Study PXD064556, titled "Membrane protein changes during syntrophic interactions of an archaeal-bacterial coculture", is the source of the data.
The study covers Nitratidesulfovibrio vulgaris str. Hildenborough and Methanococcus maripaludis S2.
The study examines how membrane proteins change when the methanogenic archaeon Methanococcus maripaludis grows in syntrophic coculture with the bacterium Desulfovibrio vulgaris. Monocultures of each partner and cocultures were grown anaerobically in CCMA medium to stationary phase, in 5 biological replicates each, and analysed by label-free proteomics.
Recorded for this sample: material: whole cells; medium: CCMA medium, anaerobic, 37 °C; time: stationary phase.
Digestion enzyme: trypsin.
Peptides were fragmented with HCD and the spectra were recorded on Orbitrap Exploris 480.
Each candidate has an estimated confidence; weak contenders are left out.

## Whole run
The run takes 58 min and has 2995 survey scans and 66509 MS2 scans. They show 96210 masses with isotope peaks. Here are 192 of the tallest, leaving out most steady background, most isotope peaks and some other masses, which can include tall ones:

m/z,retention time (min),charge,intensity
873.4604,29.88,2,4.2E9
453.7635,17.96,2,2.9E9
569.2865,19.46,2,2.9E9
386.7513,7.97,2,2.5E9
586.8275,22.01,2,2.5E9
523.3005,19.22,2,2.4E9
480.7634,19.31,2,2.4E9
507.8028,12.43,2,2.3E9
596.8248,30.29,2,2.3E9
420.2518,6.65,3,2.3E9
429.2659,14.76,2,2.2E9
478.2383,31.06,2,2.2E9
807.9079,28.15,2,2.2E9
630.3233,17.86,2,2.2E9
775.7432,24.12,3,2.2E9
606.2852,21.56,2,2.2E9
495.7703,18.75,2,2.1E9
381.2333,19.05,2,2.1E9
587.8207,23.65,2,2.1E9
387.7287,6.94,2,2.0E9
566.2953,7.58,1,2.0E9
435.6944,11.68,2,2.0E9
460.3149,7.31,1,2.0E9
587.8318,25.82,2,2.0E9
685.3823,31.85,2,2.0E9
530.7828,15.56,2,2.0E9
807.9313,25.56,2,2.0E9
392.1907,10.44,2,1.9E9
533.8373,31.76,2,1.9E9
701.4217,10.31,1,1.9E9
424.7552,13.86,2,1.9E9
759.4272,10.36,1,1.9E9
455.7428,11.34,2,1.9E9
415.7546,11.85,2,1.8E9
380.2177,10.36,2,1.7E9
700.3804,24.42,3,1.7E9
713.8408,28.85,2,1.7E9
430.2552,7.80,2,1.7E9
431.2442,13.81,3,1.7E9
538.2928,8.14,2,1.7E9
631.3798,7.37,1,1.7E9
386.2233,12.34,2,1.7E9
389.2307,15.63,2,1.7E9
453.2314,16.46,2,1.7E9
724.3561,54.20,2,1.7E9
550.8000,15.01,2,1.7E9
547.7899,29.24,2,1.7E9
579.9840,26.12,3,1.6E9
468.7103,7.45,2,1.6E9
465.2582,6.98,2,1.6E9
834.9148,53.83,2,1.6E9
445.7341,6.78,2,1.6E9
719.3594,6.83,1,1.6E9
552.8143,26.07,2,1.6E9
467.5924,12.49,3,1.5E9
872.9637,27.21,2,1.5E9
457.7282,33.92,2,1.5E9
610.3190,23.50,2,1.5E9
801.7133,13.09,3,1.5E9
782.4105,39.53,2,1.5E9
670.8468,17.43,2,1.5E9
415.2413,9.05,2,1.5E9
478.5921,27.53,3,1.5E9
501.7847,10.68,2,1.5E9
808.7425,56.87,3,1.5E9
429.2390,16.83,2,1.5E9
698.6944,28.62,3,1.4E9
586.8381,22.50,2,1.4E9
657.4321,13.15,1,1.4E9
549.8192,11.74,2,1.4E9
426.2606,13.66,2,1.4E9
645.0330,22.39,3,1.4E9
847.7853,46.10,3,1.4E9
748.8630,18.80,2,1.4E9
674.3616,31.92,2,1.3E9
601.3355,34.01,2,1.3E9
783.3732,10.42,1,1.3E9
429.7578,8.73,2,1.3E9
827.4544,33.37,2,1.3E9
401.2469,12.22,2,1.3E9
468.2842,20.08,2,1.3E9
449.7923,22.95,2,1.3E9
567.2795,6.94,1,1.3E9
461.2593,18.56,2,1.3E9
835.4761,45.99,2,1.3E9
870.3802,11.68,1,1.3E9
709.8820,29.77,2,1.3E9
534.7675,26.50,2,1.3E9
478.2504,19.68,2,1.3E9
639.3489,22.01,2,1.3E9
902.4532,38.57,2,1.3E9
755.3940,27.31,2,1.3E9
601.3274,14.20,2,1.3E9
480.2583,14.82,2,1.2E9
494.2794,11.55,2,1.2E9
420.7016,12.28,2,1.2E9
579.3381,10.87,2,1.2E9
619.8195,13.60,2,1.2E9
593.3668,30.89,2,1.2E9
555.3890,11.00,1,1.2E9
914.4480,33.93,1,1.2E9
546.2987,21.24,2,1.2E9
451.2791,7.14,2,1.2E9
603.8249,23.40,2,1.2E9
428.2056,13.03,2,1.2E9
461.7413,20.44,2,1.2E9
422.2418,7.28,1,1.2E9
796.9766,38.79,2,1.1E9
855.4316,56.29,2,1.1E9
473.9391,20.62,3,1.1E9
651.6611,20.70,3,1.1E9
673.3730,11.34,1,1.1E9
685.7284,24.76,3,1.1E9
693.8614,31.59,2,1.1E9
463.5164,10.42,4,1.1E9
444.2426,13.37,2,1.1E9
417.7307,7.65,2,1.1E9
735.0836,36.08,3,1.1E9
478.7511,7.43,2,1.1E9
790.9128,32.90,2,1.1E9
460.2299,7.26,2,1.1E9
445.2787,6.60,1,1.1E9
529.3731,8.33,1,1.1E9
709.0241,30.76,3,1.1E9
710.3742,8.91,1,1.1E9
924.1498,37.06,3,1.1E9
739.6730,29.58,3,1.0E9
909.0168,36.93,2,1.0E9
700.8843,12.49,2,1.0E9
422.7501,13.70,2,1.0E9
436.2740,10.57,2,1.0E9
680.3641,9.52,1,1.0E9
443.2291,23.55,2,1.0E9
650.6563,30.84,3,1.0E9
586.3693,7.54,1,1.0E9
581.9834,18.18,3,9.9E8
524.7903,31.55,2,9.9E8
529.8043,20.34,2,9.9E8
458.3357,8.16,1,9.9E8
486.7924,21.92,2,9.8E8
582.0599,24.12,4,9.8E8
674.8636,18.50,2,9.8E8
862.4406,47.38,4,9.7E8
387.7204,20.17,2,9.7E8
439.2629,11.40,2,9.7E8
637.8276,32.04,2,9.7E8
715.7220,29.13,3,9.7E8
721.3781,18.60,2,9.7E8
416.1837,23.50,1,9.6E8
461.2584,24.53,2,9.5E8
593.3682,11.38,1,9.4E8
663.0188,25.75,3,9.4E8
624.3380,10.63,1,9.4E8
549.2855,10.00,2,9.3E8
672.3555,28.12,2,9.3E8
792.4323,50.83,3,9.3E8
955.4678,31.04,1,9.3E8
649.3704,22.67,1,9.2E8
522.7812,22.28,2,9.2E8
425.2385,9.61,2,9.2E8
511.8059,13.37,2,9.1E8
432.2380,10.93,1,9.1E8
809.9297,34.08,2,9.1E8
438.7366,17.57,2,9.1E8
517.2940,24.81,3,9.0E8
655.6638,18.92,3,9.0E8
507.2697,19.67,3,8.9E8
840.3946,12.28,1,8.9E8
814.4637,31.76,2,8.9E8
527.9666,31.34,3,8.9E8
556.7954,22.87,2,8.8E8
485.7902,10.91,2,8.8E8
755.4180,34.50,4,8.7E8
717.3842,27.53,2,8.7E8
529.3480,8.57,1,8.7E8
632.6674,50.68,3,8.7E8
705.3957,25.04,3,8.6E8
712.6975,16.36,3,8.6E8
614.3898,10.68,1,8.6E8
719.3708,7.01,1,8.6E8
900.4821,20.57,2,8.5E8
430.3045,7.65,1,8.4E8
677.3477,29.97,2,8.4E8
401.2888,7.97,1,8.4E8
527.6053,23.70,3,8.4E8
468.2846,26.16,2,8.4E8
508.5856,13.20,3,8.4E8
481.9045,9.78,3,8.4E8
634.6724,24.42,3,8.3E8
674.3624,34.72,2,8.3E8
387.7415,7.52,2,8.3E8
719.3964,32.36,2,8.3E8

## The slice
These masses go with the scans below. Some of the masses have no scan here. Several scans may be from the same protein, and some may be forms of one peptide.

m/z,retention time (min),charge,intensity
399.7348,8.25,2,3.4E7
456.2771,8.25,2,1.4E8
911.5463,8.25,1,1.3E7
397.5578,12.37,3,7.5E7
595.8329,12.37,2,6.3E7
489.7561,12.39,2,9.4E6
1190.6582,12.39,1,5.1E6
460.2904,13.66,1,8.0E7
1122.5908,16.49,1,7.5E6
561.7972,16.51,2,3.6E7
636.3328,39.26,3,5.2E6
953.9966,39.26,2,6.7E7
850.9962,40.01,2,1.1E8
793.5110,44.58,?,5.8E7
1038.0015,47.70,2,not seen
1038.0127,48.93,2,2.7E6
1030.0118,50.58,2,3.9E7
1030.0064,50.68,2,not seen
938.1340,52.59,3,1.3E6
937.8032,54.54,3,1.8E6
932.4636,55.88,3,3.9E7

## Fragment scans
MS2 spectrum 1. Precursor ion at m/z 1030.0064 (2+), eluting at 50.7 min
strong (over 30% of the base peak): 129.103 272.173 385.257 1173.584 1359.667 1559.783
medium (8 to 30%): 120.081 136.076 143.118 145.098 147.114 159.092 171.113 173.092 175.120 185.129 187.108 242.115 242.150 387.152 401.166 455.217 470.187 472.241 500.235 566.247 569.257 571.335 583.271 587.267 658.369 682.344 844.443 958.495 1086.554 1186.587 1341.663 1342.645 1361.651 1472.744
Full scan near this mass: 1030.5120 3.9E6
Likeliest peptide: GLDDVSIWSQNWSWIPR
How sure: confident, 99%
Lower-ranked matches: none close
Source protein: Menaquinone reductase, molybdopterin-binding-like subunit (qrcB, Q72E84, Nitratidesulfovibrio vulgaris)
Matched peaks:
- a(2), 143.118
- W immonium, 159.092
- b(2), 171.113
- y(1), 175.120
- int VS, 187.108
- y(2), 272.173
- y(3), 385.257
- b(4), 401.166
- a(5), 472.241
- b(5), 500.235
- b(6)-H2O, 569.257
- y(4), 571.335
- b(6), 587.267
- y(5), 658.369
- b(7)-H2O, 682.344
- y(6), 844.443
- y(7), 958.495
- y(8), 1086.554
- y(9), 1173.584
- y(10)-H2O, 1341.663
- y(10)-NH3, 1342.645
- y(10), 1359.667
- y(11), 1472.744
- y(12), 1559.783

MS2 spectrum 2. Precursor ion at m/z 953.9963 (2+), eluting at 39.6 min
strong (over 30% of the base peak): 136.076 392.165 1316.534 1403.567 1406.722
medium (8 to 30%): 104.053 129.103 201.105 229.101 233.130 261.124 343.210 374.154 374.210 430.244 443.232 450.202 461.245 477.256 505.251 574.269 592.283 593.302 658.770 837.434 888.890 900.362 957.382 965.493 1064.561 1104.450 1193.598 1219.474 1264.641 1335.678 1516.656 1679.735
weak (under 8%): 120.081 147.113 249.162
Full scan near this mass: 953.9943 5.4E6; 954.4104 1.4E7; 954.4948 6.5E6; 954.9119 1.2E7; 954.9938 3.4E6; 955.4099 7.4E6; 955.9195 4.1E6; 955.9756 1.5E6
Likeliest peptide: GGVSSIAAAEVQMLYSPAR
How sure: confident, 99%
Lower-ranked matches: none close
Source protein: Menaquinone reductase, molybdopterin-binding-like subunit (qrcB, Q72E84, Nitratidesulfovibrio vulgaris)
Matched peaks:
- M immonium, 104.053
- Y immonium, 136.076
- y(3), 343.210
- y(4), 430.244
- int LYSP, 461.245
- y(5), 593.302
- y(7), 837.434
- y(8), 965.493
- y(9), 1064.561
- y(10), 1193.598
- y(11), 1264.641
- y(12), 1335.678
- y(13), 1406.722

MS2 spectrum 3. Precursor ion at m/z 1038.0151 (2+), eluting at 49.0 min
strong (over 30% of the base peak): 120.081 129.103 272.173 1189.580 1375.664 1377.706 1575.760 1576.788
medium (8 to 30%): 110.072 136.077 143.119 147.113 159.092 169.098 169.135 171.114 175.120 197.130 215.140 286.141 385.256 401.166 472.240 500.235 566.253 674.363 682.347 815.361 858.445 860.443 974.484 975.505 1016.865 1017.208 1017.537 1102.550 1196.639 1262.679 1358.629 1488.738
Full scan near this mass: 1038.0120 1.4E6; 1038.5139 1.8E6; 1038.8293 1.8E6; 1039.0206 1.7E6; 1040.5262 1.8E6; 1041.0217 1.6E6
Relative to scan 1, the neutral mass is about 16.02 Da heavier. Shared peaks include that scan's b(2), b(4), b(5), y(1), y(2) and y(3). Moved by the same mass: that scan's y(6) to 860.443, y(8) to 1102.550, y(9) to 1189.580, y(10) to 1375.664, y(11) to 1488.738.
Likeliest peptide: GLDDVSIWSQNWSW(ox)IPR
How sure: leaning, 70%
Lower-ranked matches: none close
Source protein: Menaquinone reductase, molybdopterin-binding-like subunit (qrcB, Q72E84, Nitratidesulfovibrio vulgaris), if the peptide is right
Matched peaks:
- a(2), 143.119
- W immonium, 159.092
- b(2), 171.114
- y(1), 175.120
- y(2), 272.173
- b(3), 286.141
- y(3), 385.256
- b(4), 401.166
- a(5), 472.240
- b(5), 500.235
- y(5), 674.363
- b(7)-H2O, 682.347
- y(6), 860.443
- y(7), 974.484
- y(8), 1102.550
- y(9), 1189.580
- y(10)-NH3, 1358.629
- y(10), 1375.664
- y(11), 1488.738
- y(12), 1575.760

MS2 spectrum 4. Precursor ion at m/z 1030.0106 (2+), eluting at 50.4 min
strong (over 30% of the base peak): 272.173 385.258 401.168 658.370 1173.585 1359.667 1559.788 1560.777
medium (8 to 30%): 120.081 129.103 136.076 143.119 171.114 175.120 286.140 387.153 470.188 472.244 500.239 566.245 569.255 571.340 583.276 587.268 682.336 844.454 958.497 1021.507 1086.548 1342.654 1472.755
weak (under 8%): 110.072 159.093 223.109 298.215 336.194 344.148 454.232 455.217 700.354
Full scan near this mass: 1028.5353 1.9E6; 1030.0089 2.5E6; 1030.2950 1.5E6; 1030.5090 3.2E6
The same precursor as scan 1 and at about the same time. The peaks in common include scan 1's y(5), y(6), y(7), y(8), y(9), y(10), y(11) and y(12).
Likeliest peptide: GLDDVSIWSQNWSWIPR
How sure: confident, 99%
Lower-ranked matches: none close
Source protein: Menaquinone reductase, molybdopterin-binding-like subunit (qrcB, Q72E84, Nitratidesulfovibrio vulgaris)
Matched peaks:
- a(2), 143.119
- W immonium, 159.093
- b(2), 171.114
- y(1), 175.120
- y(2), 272.173
- b(3), 286.140
- int LDD, 344.148
- y(3), 385.258
- b(4), 401.168
- a(5), 472.244
- b(5), 500.239
- b(6)-H2O, 569.255
- y(4), 571.340
- b(6), 587.268
- y(5), 658.370
- b(7)-H2O, 682.336
- b(7), 700.354
- y(6), 844.454
- y(7), 958.497
- precursor-NH3++, 1021.507
- y(8), 1086.548
- y(9), 1173.585
- y(10)-NH3, 1342.654
- y(10), 1359.667
- y(11), 1472.755
- y(12), 1559.788

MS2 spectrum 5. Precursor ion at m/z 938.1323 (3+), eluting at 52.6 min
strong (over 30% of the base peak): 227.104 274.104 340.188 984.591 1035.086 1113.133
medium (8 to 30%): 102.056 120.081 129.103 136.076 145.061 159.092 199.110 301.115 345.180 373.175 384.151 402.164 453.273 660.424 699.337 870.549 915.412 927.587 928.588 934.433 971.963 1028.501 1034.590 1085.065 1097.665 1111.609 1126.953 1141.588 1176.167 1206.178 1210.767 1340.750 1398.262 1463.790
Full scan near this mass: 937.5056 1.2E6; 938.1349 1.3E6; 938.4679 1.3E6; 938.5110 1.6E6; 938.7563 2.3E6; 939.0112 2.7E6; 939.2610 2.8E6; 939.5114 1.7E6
Likeliest peptide: SPDGAYVMISWEEAEAM(ox)LLDGLKAAK picked at isotope +1
How sure: tentative, 40%
Lower-ranked matches: SPDGAYVMISW(ox)EEAEAMLLDGLKAAK picked at isotope +1 (doubtful, 10%)
Source protein: Menaquinone reductase, molybdopterin-binding-like subunit (qrcB, Q72E84, Nitratidesulfovibrio vulgaris), if the peptide is right
Matched peaks (best match):
- E immonium, 102.056
- y(1)-H2O, 129.103
- Y immonium, 136.076
- W immonium, 159.092
- y(9), 928.588
- b(9), 934.433

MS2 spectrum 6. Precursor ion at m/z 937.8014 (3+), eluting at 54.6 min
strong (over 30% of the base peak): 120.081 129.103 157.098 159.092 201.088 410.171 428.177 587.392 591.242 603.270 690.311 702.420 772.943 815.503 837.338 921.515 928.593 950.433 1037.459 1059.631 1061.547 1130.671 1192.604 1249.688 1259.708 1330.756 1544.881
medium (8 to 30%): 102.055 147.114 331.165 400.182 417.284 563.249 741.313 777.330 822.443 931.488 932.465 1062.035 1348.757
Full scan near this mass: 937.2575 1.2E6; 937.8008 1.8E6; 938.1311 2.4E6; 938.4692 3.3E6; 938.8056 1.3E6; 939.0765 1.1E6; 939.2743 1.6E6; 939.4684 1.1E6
Likeliest peptide: SPDGAYVM(ox)ISWEEAEAMLLDGLKAAK
How sure: confident, 98%
Lower-ranked matches: none close
Source protein: Menaquinone reductase, molybdopterin-binding-like subunit (qrcB, Q72E84, Nitratidesulfovibrio vulgaris)
Matched peaks:
- E immonium, 102.055
- y(1)-H2O, 129.103
- y(1), 147.114
- a(2), 157.098
- W immonium, 159.092
- int EA, 201.088
- a(5), 400.182
- b(5)-H2O, 410.171
- y(4), 417.284
- b(5), 428.177
- a(6), 563.249
- y(6), 587.392
- b(6), 591.242
- b(7), 690.311
- y(7), 702.420
- y(8), 815.503
- b(8), 837.338
- y(9), 928.593
- y(17)++, 931.488
- b(9), 950.433
- b(10), 1037.459
- y(10), 1059.631
- y(19)++, 1061.547
- y(11), 1130.671
- y(21)++, 1192.604
- y(12), 1259.708
- y(13), 1330.756

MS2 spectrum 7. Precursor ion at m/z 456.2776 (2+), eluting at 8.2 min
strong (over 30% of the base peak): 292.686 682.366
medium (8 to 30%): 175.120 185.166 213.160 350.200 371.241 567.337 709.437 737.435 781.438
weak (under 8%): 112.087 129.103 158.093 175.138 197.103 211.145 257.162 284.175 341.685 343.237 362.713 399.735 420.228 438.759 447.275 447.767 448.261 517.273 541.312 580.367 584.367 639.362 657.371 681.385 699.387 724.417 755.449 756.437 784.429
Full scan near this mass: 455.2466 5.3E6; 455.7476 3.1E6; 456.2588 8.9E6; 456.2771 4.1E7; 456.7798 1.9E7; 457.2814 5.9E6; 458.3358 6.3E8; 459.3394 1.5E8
Likeliest peptide: LVDGRPVR
How sure: confident, 99%
Lower-ranked matches: none close
Source protein: Menaquinone reductase, molybdopterin-binding-like subunit (qrcB, Q72E84, Nitratidesulfovibrio vulgaris)
Matched peaks:
- R-NH3 immonium, 112.087
- y(1)-NH3, 158.093
- y(1), 175.120
- a(2), 185.166
- b(2), 213.160
- y(2)-NH3, 257.162
- y(5)-NH3++, 284.175
- y(5)++, 292.686
- y(6)-NH3++, 341.685
- y(6)++, 350.200
- y(3), 371.241
- y(7)++, 399.735
- precursor-H2O++, 447.275
- precursor-NH3++, 447.767
- b(5), 541.312
- y(5)-NH3, 567.337
- y(5), 584.367
- y(6)-H2O, 681.385
- y(6)-NH3, 682.366
- y(6), 699.387
- a(7), 709.437
- b(7), 737.435
- y(7)-NH3, 781.438

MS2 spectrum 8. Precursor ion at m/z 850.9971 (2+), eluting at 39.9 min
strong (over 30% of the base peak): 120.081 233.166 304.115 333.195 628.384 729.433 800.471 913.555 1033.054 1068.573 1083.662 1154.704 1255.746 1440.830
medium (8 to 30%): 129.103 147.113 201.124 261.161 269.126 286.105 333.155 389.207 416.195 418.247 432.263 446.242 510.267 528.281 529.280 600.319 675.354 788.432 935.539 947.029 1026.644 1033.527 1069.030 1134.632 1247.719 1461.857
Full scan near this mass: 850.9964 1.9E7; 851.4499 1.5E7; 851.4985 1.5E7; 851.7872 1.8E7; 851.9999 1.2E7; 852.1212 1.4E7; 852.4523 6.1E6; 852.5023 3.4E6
Likeliest peptide: FIGGATAGILATPVVWK
How sure: confident, 99%
Lower-ranked matches: none close
Source protein: Menaquinone reductase, molybdopterin-binding-like subunit (qrcB, Q72E84, Nitratidesulfovibrio vulgaris)
Matched peaks:
- F immonium, 120.081
- y(1)-H2O, 129.103
- y(1), 147.113
- a(2), 233.166
- b(2), 261.161
- y(2), 333.195
- a(5), 418.247
- y(3), 432.263
- b(5), 446.242
- b(6)-H2O, 529.280
- b(7)-H2O, 600.319
- y(5), 628.384
- b(8), 675.354
- y(6), 729.433
- b(9), 788.432
- y(7), 800.471
- y(8), 913.555
- y(9), 1026.644
- y(10), 1083.662
- y(11), 1154.704
- y(12), 1255.746
- y(15), 1440.830
Likely also present: TSDIAGDGTTTATILAQAIYREGVK [z=3] - b(3) 304.115, y(8) 935.539, y(10) 1134.632, y(11) 1247.719, y(13) 1461.857

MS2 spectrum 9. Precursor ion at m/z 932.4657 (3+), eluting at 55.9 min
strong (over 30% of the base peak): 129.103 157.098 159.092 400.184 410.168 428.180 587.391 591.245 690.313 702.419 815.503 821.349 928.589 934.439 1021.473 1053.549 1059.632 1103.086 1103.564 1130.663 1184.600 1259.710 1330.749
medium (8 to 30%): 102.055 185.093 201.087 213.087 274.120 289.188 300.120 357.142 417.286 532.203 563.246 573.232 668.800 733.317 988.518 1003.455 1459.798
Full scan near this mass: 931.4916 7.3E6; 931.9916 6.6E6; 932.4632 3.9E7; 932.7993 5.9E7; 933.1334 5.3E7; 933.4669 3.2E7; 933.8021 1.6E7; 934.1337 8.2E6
Relative to scan 6, this peptide measures about 16.01 Da lighter. Recurring here: that scan's y(6), y(7), y(8), y(9), y(10), y(11), y(12) and y(13). Shifted by that mass, divided by the ion's charge: that scan's b(8) to 821.349, b(9) to 934.439, b(10) to 1021.473, y(19)++ to 1053.549, y(21)++ to 1184.600.
Likeliest peptide: SPDGAYVMISWEEAEAMLLDGLKAAK
How sure: fairly confident, 95%
Lower-ranked matches: none close
Source protein: Menaquinone reductase, molybdopterin-binding-like subunit (qrcB, Q72E84, Nitratidesulfovibrio vulgaris)
Matched peaks:
- E immonium, 102.055
- y(1)-H2O, 129.103
- a(2), 157.098
- W immonium, 159.092
- b(2), 185.093
- int EA, 201.087
- int PD, 213.087
- int SW, 274.120
- y(3), 289.188
- b(3), 300.120
- b(4), 357.142
- a(5), 400.184
- b(5)-H2O, 410.168
- y(4), 417.286
- b(5), 428.180
- a(6), 563.246
- b(6)-H2O, 573.232
- y(6), 587.391
- b(6), 591.245
- b(7), 690.313
- y(7), 702.419
- y(8), 815.503
- b(8), 821.349
- y(9), 928.589
- b(9), 934.439
- b(10)-H2O, 1003.455
- b(10), 1021.473
- y(19)++, 1053.549
- y(10), 1059.632
- y(11), 1130.663
- y(21)++, 1184.600
- y(12), 1259.710
- y(13), 1330.749
- y(14), 1459.798

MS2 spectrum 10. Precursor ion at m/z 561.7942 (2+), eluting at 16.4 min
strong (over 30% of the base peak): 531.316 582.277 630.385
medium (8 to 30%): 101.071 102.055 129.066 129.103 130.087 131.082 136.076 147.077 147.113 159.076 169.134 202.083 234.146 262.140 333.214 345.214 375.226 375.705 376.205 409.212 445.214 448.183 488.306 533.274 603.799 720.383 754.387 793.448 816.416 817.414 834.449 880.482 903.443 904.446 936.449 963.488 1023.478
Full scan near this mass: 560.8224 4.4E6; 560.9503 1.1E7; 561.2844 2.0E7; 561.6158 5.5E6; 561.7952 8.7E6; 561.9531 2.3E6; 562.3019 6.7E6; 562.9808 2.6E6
Likeliest peptide: GANSYVPTVSK
How sure: confident, 99%
Lower-ranked matches: none close
Source protein: Menaquinone reductase, molybdopterin-binding-like subunit (qrcB, Q72E84, Nitratidesulfovibrio vulgaris)
Matched peaks:
- a(2), 101.071
- b(2), 129.066
- y(1)-H2O, 129.103
- y(1)-NH3, 130.087
- Y immonium, 136.076
- y(1), 147.113
- int NS, 202.083
- y(2), 234.146
- y(3), 333.214
- y(5), 531.316
- y(6), 630.385
- y(7), 793.448
- y(8), 880.482
Likely also present: SSGGRHPVSPWGMPTK [z=3] - y(3) 345.214, b(5) 445.214, y(5) 533.274, b(6) 582.277, y(8) 903.443

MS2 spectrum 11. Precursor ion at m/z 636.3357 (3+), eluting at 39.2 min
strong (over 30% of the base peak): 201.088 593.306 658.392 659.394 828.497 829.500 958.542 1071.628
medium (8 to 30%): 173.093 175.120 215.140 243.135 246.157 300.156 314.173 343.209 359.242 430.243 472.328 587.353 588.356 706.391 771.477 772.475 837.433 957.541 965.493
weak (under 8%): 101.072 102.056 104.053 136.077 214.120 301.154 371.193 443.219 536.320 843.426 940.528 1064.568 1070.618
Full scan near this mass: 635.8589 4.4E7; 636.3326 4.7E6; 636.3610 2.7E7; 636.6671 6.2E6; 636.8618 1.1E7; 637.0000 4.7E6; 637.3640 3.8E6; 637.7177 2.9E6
Same neutral mass as scan 2, at another charge and at about the same time. The peaks in common include that scan's y(3), y(4), y(5), y(7), y(8) and y(9).
Likeliest peptide: GGVSSIAAAEVQMLYSPAR
How sure: confident, 99%
Lower-ranked matches: none close
Source protein: Menaquinone reductase, molybdopterin-binding-like subunit (qrcB, Q72E84, Nitratidesulfovibrio vulgaris)
Matched peaks:
- Q immonium, 101.072
- E immonium, 102.056
- M immonium, 104.053
- Y immonium, 136.077
- y(1), 175.120
- b(3), 214.120
- y(2), 246.157
- int AEV, 300.156
- b(4), 301.154
- y(3), 343.209
- int AAEV, 371.193
- y(4), 430.243
- y(5), 593.306
- y(6), 706.391
- y(7), 837.433
- b(10), 843.426
- y(8), 965.493
- y(9), 1064.568
Likely also present: AELEGLADILAR [z=2] - b(2) 201.088, b(3) 314.173, y(3) 359.242, y(4) 472.328, y(5) 587.353, y(6) 658.392, y(7) 771.477, y(8) 828.497, y(9) 957.541, y(10) 1070.618

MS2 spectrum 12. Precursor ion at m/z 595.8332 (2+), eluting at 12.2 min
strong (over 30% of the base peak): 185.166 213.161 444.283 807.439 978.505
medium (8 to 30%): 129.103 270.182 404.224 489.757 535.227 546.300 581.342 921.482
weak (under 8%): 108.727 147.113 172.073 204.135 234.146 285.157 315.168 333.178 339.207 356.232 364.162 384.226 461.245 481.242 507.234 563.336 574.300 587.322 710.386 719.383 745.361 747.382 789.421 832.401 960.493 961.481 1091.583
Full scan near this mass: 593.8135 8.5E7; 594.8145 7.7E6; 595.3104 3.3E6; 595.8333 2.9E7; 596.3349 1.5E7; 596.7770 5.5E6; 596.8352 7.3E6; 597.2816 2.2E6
Likeliest peptide: VIGNPEHPLSK
How sure: confident, 99%
Lower-ranked matches: none close
Source protein: Menaquinone reductase, molybdopterin-binding-like subunit (qrcB, Q72E84, Nitratidesulfovibrio vulgaris)
Matched peaks:
- y(1)-H2O, 129.103
- y(1), 147.113
- int GN, 172.073
- a(2), 185.166
- b(2), 213.161
- y(2), 234.146
- b(3), 270.182
- int IGN, 285.157
- a(4), 356.232
- int PEH, 364.162
- b(4), 384.226
- y(7)++, 404.224
- y(4), 444.283
- y(8)++, 461.245
- y(9)-NH3++, 481.242
- y(9)++, 489.757
- y(10)++, 546.300
- y(5)-H2O, 563.336
- int PEHPL, 574.300
- y(5), 581.342
- precursor-NH3++, 587.322
- y(6), 710.386
- a(7), 719.383
- b(7), 747.382
- y(7)-H2O, 789.421
- y(7), 807.439
- y(8), 921.482
- y(9)-H2O, 960.493
- y(9)-NH3, 961.481
- y(9), 978.505
- y(10), 1091.583

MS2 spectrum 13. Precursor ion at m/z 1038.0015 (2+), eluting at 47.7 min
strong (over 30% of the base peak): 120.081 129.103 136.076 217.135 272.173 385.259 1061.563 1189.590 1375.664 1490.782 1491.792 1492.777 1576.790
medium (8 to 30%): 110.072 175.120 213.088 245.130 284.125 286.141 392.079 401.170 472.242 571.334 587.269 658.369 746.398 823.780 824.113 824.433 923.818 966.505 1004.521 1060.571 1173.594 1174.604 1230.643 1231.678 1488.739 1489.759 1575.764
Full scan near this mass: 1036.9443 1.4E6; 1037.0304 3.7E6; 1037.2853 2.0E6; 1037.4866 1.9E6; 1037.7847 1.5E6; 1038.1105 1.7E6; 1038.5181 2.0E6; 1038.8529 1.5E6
Against scan 4, this peptide measures about 15.98 Da heavier. Shared peaks include scan 4's b(3), b(4), b(6), y(1), y(2), y(3), y(4) and y(5). Moved by the same mass: scan 4's y(9) to 1189.590, y(10) to 1375.664, y(11) to 1488.739, y(12) to 1575.764.
Likeliest peptide: GLDDVSIWSQNW(ox)SWIPR
How sure: tentative, 60%
Lower-ranked matches: GLDDVSIW(ox)SQNWSWIPR (doubtful, 10%)
Source protein: Menaquinone reductase, molybdopterin-binding-like subunit (qrcB, Q72E84, Nitratidesulfovibrio vulgaris), if the peptide is right
Matched peaks (best match):
- y(1), 175.120
- y(2), 272.173
- b(3), 286.141
- y(3), 385.259
- b(4), 401.170
- y(4), 571.334
- b(6), 587.269
- y(5), 658.369
- y(9), 1189.590
- y(10), 1375.664
- y(11), 1488.739
- y(12), 1575.764

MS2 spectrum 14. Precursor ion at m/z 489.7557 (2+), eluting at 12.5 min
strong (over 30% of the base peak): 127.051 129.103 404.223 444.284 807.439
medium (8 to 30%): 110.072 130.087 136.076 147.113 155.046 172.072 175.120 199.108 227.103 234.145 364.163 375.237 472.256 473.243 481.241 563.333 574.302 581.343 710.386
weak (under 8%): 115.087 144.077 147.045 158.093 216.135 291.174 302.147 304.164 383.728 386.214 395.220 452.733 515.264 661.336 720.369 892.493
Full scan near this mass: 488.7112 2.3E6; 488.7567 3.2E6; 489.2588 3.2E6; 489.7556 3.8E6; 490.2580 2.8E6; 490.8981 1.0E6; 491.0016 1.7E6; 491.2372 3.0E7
Compared with scan 12, the neutral mass is about 212.16 Da lighter. The two peak together, so the shorter may have broken off the longer in the ion source. Recurring here: that scan's y(1), y(2), y(4), y(5), y(6), y(7) and y(7)++. Moved by the same mass: that scan's b(4) to 172.072 (b(2) here).
Likeliest peptide: GNPEHPLSK
How sure: confident, 99%
Lower-ranked matches: none close
Source protein: Menaquinone reductase, molybdopterin-binding-like subunit (qrcB, Q72E84, Nitratidesulfovibrio vulgaris)
Matched peaks:
- H immonium, 110.072
- y(1)-H2O, 129.103
- y(1)-NH3, 130.087
- a(2), 144.077
- y(1), 147.113
- b(2)-NH3, 155.046
- b(2), 172.072
- int PE-CO, 199.108
- y(2)-H2O, 216.135
- int PE, 227.103
- y(2), 234.145
- y(5)++, 291.174
- int PEH, 364.163
- y(7)-H2O++, 395.220
- y(7)++, 404.223
- y(4), 444.284
- y(8)-NH3++, 452.733
- precursor-NH3++, 481.241
- y(5)-H2O, 563.333
- int PEHPL, 574.302
- y(5), 581.343
- int PEHPLS, 661.336
- y(6), 710.386
- y(7), 807.439

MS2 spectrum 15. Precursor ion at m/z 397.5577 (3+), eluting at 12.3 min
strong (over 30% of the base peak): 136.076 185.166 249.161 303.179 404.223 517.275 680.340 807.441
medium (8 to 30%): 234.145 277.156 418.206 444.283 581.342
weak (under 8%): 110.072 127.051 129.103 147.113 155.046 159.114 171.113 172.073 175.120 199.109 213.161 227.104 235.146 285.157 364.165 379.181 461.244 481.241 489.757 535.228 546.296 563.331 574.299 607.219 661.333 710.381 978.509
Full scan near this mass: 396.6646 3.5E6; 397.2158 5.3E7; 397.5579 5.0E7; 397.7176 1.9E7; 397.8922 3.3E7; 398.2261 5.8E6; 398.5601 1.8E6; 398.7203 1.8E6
Same neutral mass as scan 12, at another charge and at about the same time. Recurring here: that scan's y(5), y(6), y(7), y(7)++, y(8)++, y(9), y(9)++ and y(10)++.
Likeliest peptide: VIGNPEHPLSK
How sure: confident, 99%
Lower-ranked matches: none close
Source protein: Menaquinone reductase, molybdopterin-binding-like subunit (qrcB, Q72E84, Nitratidesulfovibrio vulgaris)
Matched peaks:
- H immonium, 110.072
- y(1)-H2O, 129.103
- y(1), 147.113
- a(2), 185.166
- b(2), 213.161
- y(2), 234.145
- int IGN, 285.157
- int PEH, 364.165
- y(7)++, 404.223
- y(4), 444.283
- y(8)++, 461.244
- y(9)-NH3++, 481.241
- y(9)++, 489.757
- y(10)++, 546.296
- y(5)-H2O, 563.331
- int PEHPL, 574.299
- y(5), 581.342
- int PEHPLS, 661.333
- y(6), 710.381
- y(7), 807.441
- y(9), 978.509
Likely also present: IYVDAGR [z=2] - y(1) 175.120, b(2) 277.156, y(3) 303.179, y(4) 418.206, y(5) 517.275, y(6) 680.340

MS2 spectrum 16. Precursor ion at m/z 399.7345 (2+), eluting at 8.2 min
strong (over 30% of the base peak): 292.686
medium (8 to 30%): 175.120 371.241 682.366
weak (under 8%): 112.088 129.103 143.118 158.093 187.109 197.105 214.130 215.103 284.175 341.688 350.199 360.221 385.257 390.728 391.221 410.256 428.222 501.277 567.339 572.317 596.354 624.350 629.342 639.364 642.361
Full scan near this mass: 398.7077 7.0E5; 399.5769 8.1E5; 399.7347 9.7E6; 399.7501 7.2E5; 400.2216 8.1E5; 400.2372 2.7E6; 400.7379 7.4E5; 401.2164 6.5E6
Relative to scan 7, the neutral mass is about 113.09 Da lighter. The two peak together, so the shorter may have broken off the longer in the ion source. Shared peaks include scan 7's y(1), y(3), y(5)++ and y(6)++. Moved by the same mass: scan 7's b(5) to 428.222 (b(4) here), b(7) to 624.350 (b(6) here).
Likeliest peptide: VDGRPVR
How sure: fairly confident, 95%
Lower-ranked matches: none close
Source protein: Menaquinone reductase, molybdopterin-binding-like subunit (qrcB, Q72E84, Nitratidesulfovibrio vulgaris)
Matched peaks:
- R-NH3 immonium, 112.088
- y(1)-NH3, 158.093
- y(1), 175.120
- a(2), 187.109
- int GR, 214.130
- b(2), 215.103
- y(5)-NH3++, 284.175
- y(5)++, 292.686
- y(6)-NH3++, 341.688
- y(6)++, 350.199
- y(3), 371.241
- precursor-H2O++, 390.728
- precursor-NH3++, 391.221
- b(4), 428.222
- y(5)-NH3, 567.339
- a(6), 596.354
- b(6), 624.350
- y(6)-NH3, 682.366

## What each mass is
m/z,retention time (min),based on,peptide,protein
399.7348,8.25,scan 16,VDGRPVR,qrcB
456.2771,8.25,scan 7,LVDGRPVR,qrcB
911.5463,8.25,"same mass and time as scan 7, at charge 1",LVDGRPVR,qrcB
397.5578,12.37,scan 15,VIGNPEHPLSK,qrcB
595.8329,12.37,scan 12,VIGNPEHPLSK,qrcB
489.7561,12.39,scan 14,GNPEHPLSK,qrcB
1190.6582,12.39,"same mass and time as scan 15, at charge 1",VIGNPEHPLSK,qrcB
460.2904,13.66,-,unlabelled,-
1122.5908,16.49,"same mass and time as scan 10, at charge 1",GANSYVPTVSK,qrcB
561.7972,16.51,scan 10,GANSYVPTVSK,qrcB
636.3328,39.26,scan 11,GGVSSIAAAEVQMLYSPAR,qrcB
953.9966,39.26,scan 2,GGVSSIAAAEVQMLYSPAR,qrcB
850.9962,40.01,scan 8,FIGGATAGILATPVVWK,qrcB
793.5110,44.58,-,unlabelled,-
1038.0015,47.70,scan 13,GLDDVSIWSQNW(ox)SWIPR (uncertain),"qrcB, if the peptide is right"
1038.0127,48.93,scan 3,GLDDVSIWSQNWSW(ox)IPR (uncertain),"qrcB, if the peptide is right"
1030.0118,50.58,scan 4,GLDDVSIWSQNWSWIPR,qrcB
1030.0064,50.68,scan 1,GLDDVSIWSQNWSWIPR,qrcB
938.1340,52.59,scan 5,SPDGAYVMISWEEAEAM(ox)LLDGLKAAK picked at isotope +1 (only a guess),"qrcB, if the peptide is right"
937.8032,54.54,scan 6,SPDGAYVM(ox)ISWEEAEAMLLDGLKAAK,qrcB
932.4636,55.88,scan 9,SPDGAYVMISWEEAEAMLLDGLKAAK,qrcB

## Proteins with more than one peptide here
- Scans 1, 2, 4, 6, 7, 8, 9, 10, 11, 12, 14, 15 and 16: 9 peptides of Menaquinone reductase, molybdopterin-binding-like subunit (qrcB, Q72E84, Nitratidesulfovibrio vulgaris). These scans cover residues 11-44, 48-58, 70-107 and 115-140 of its 691 residues. Scans 3, 5 and 13 may belong here too.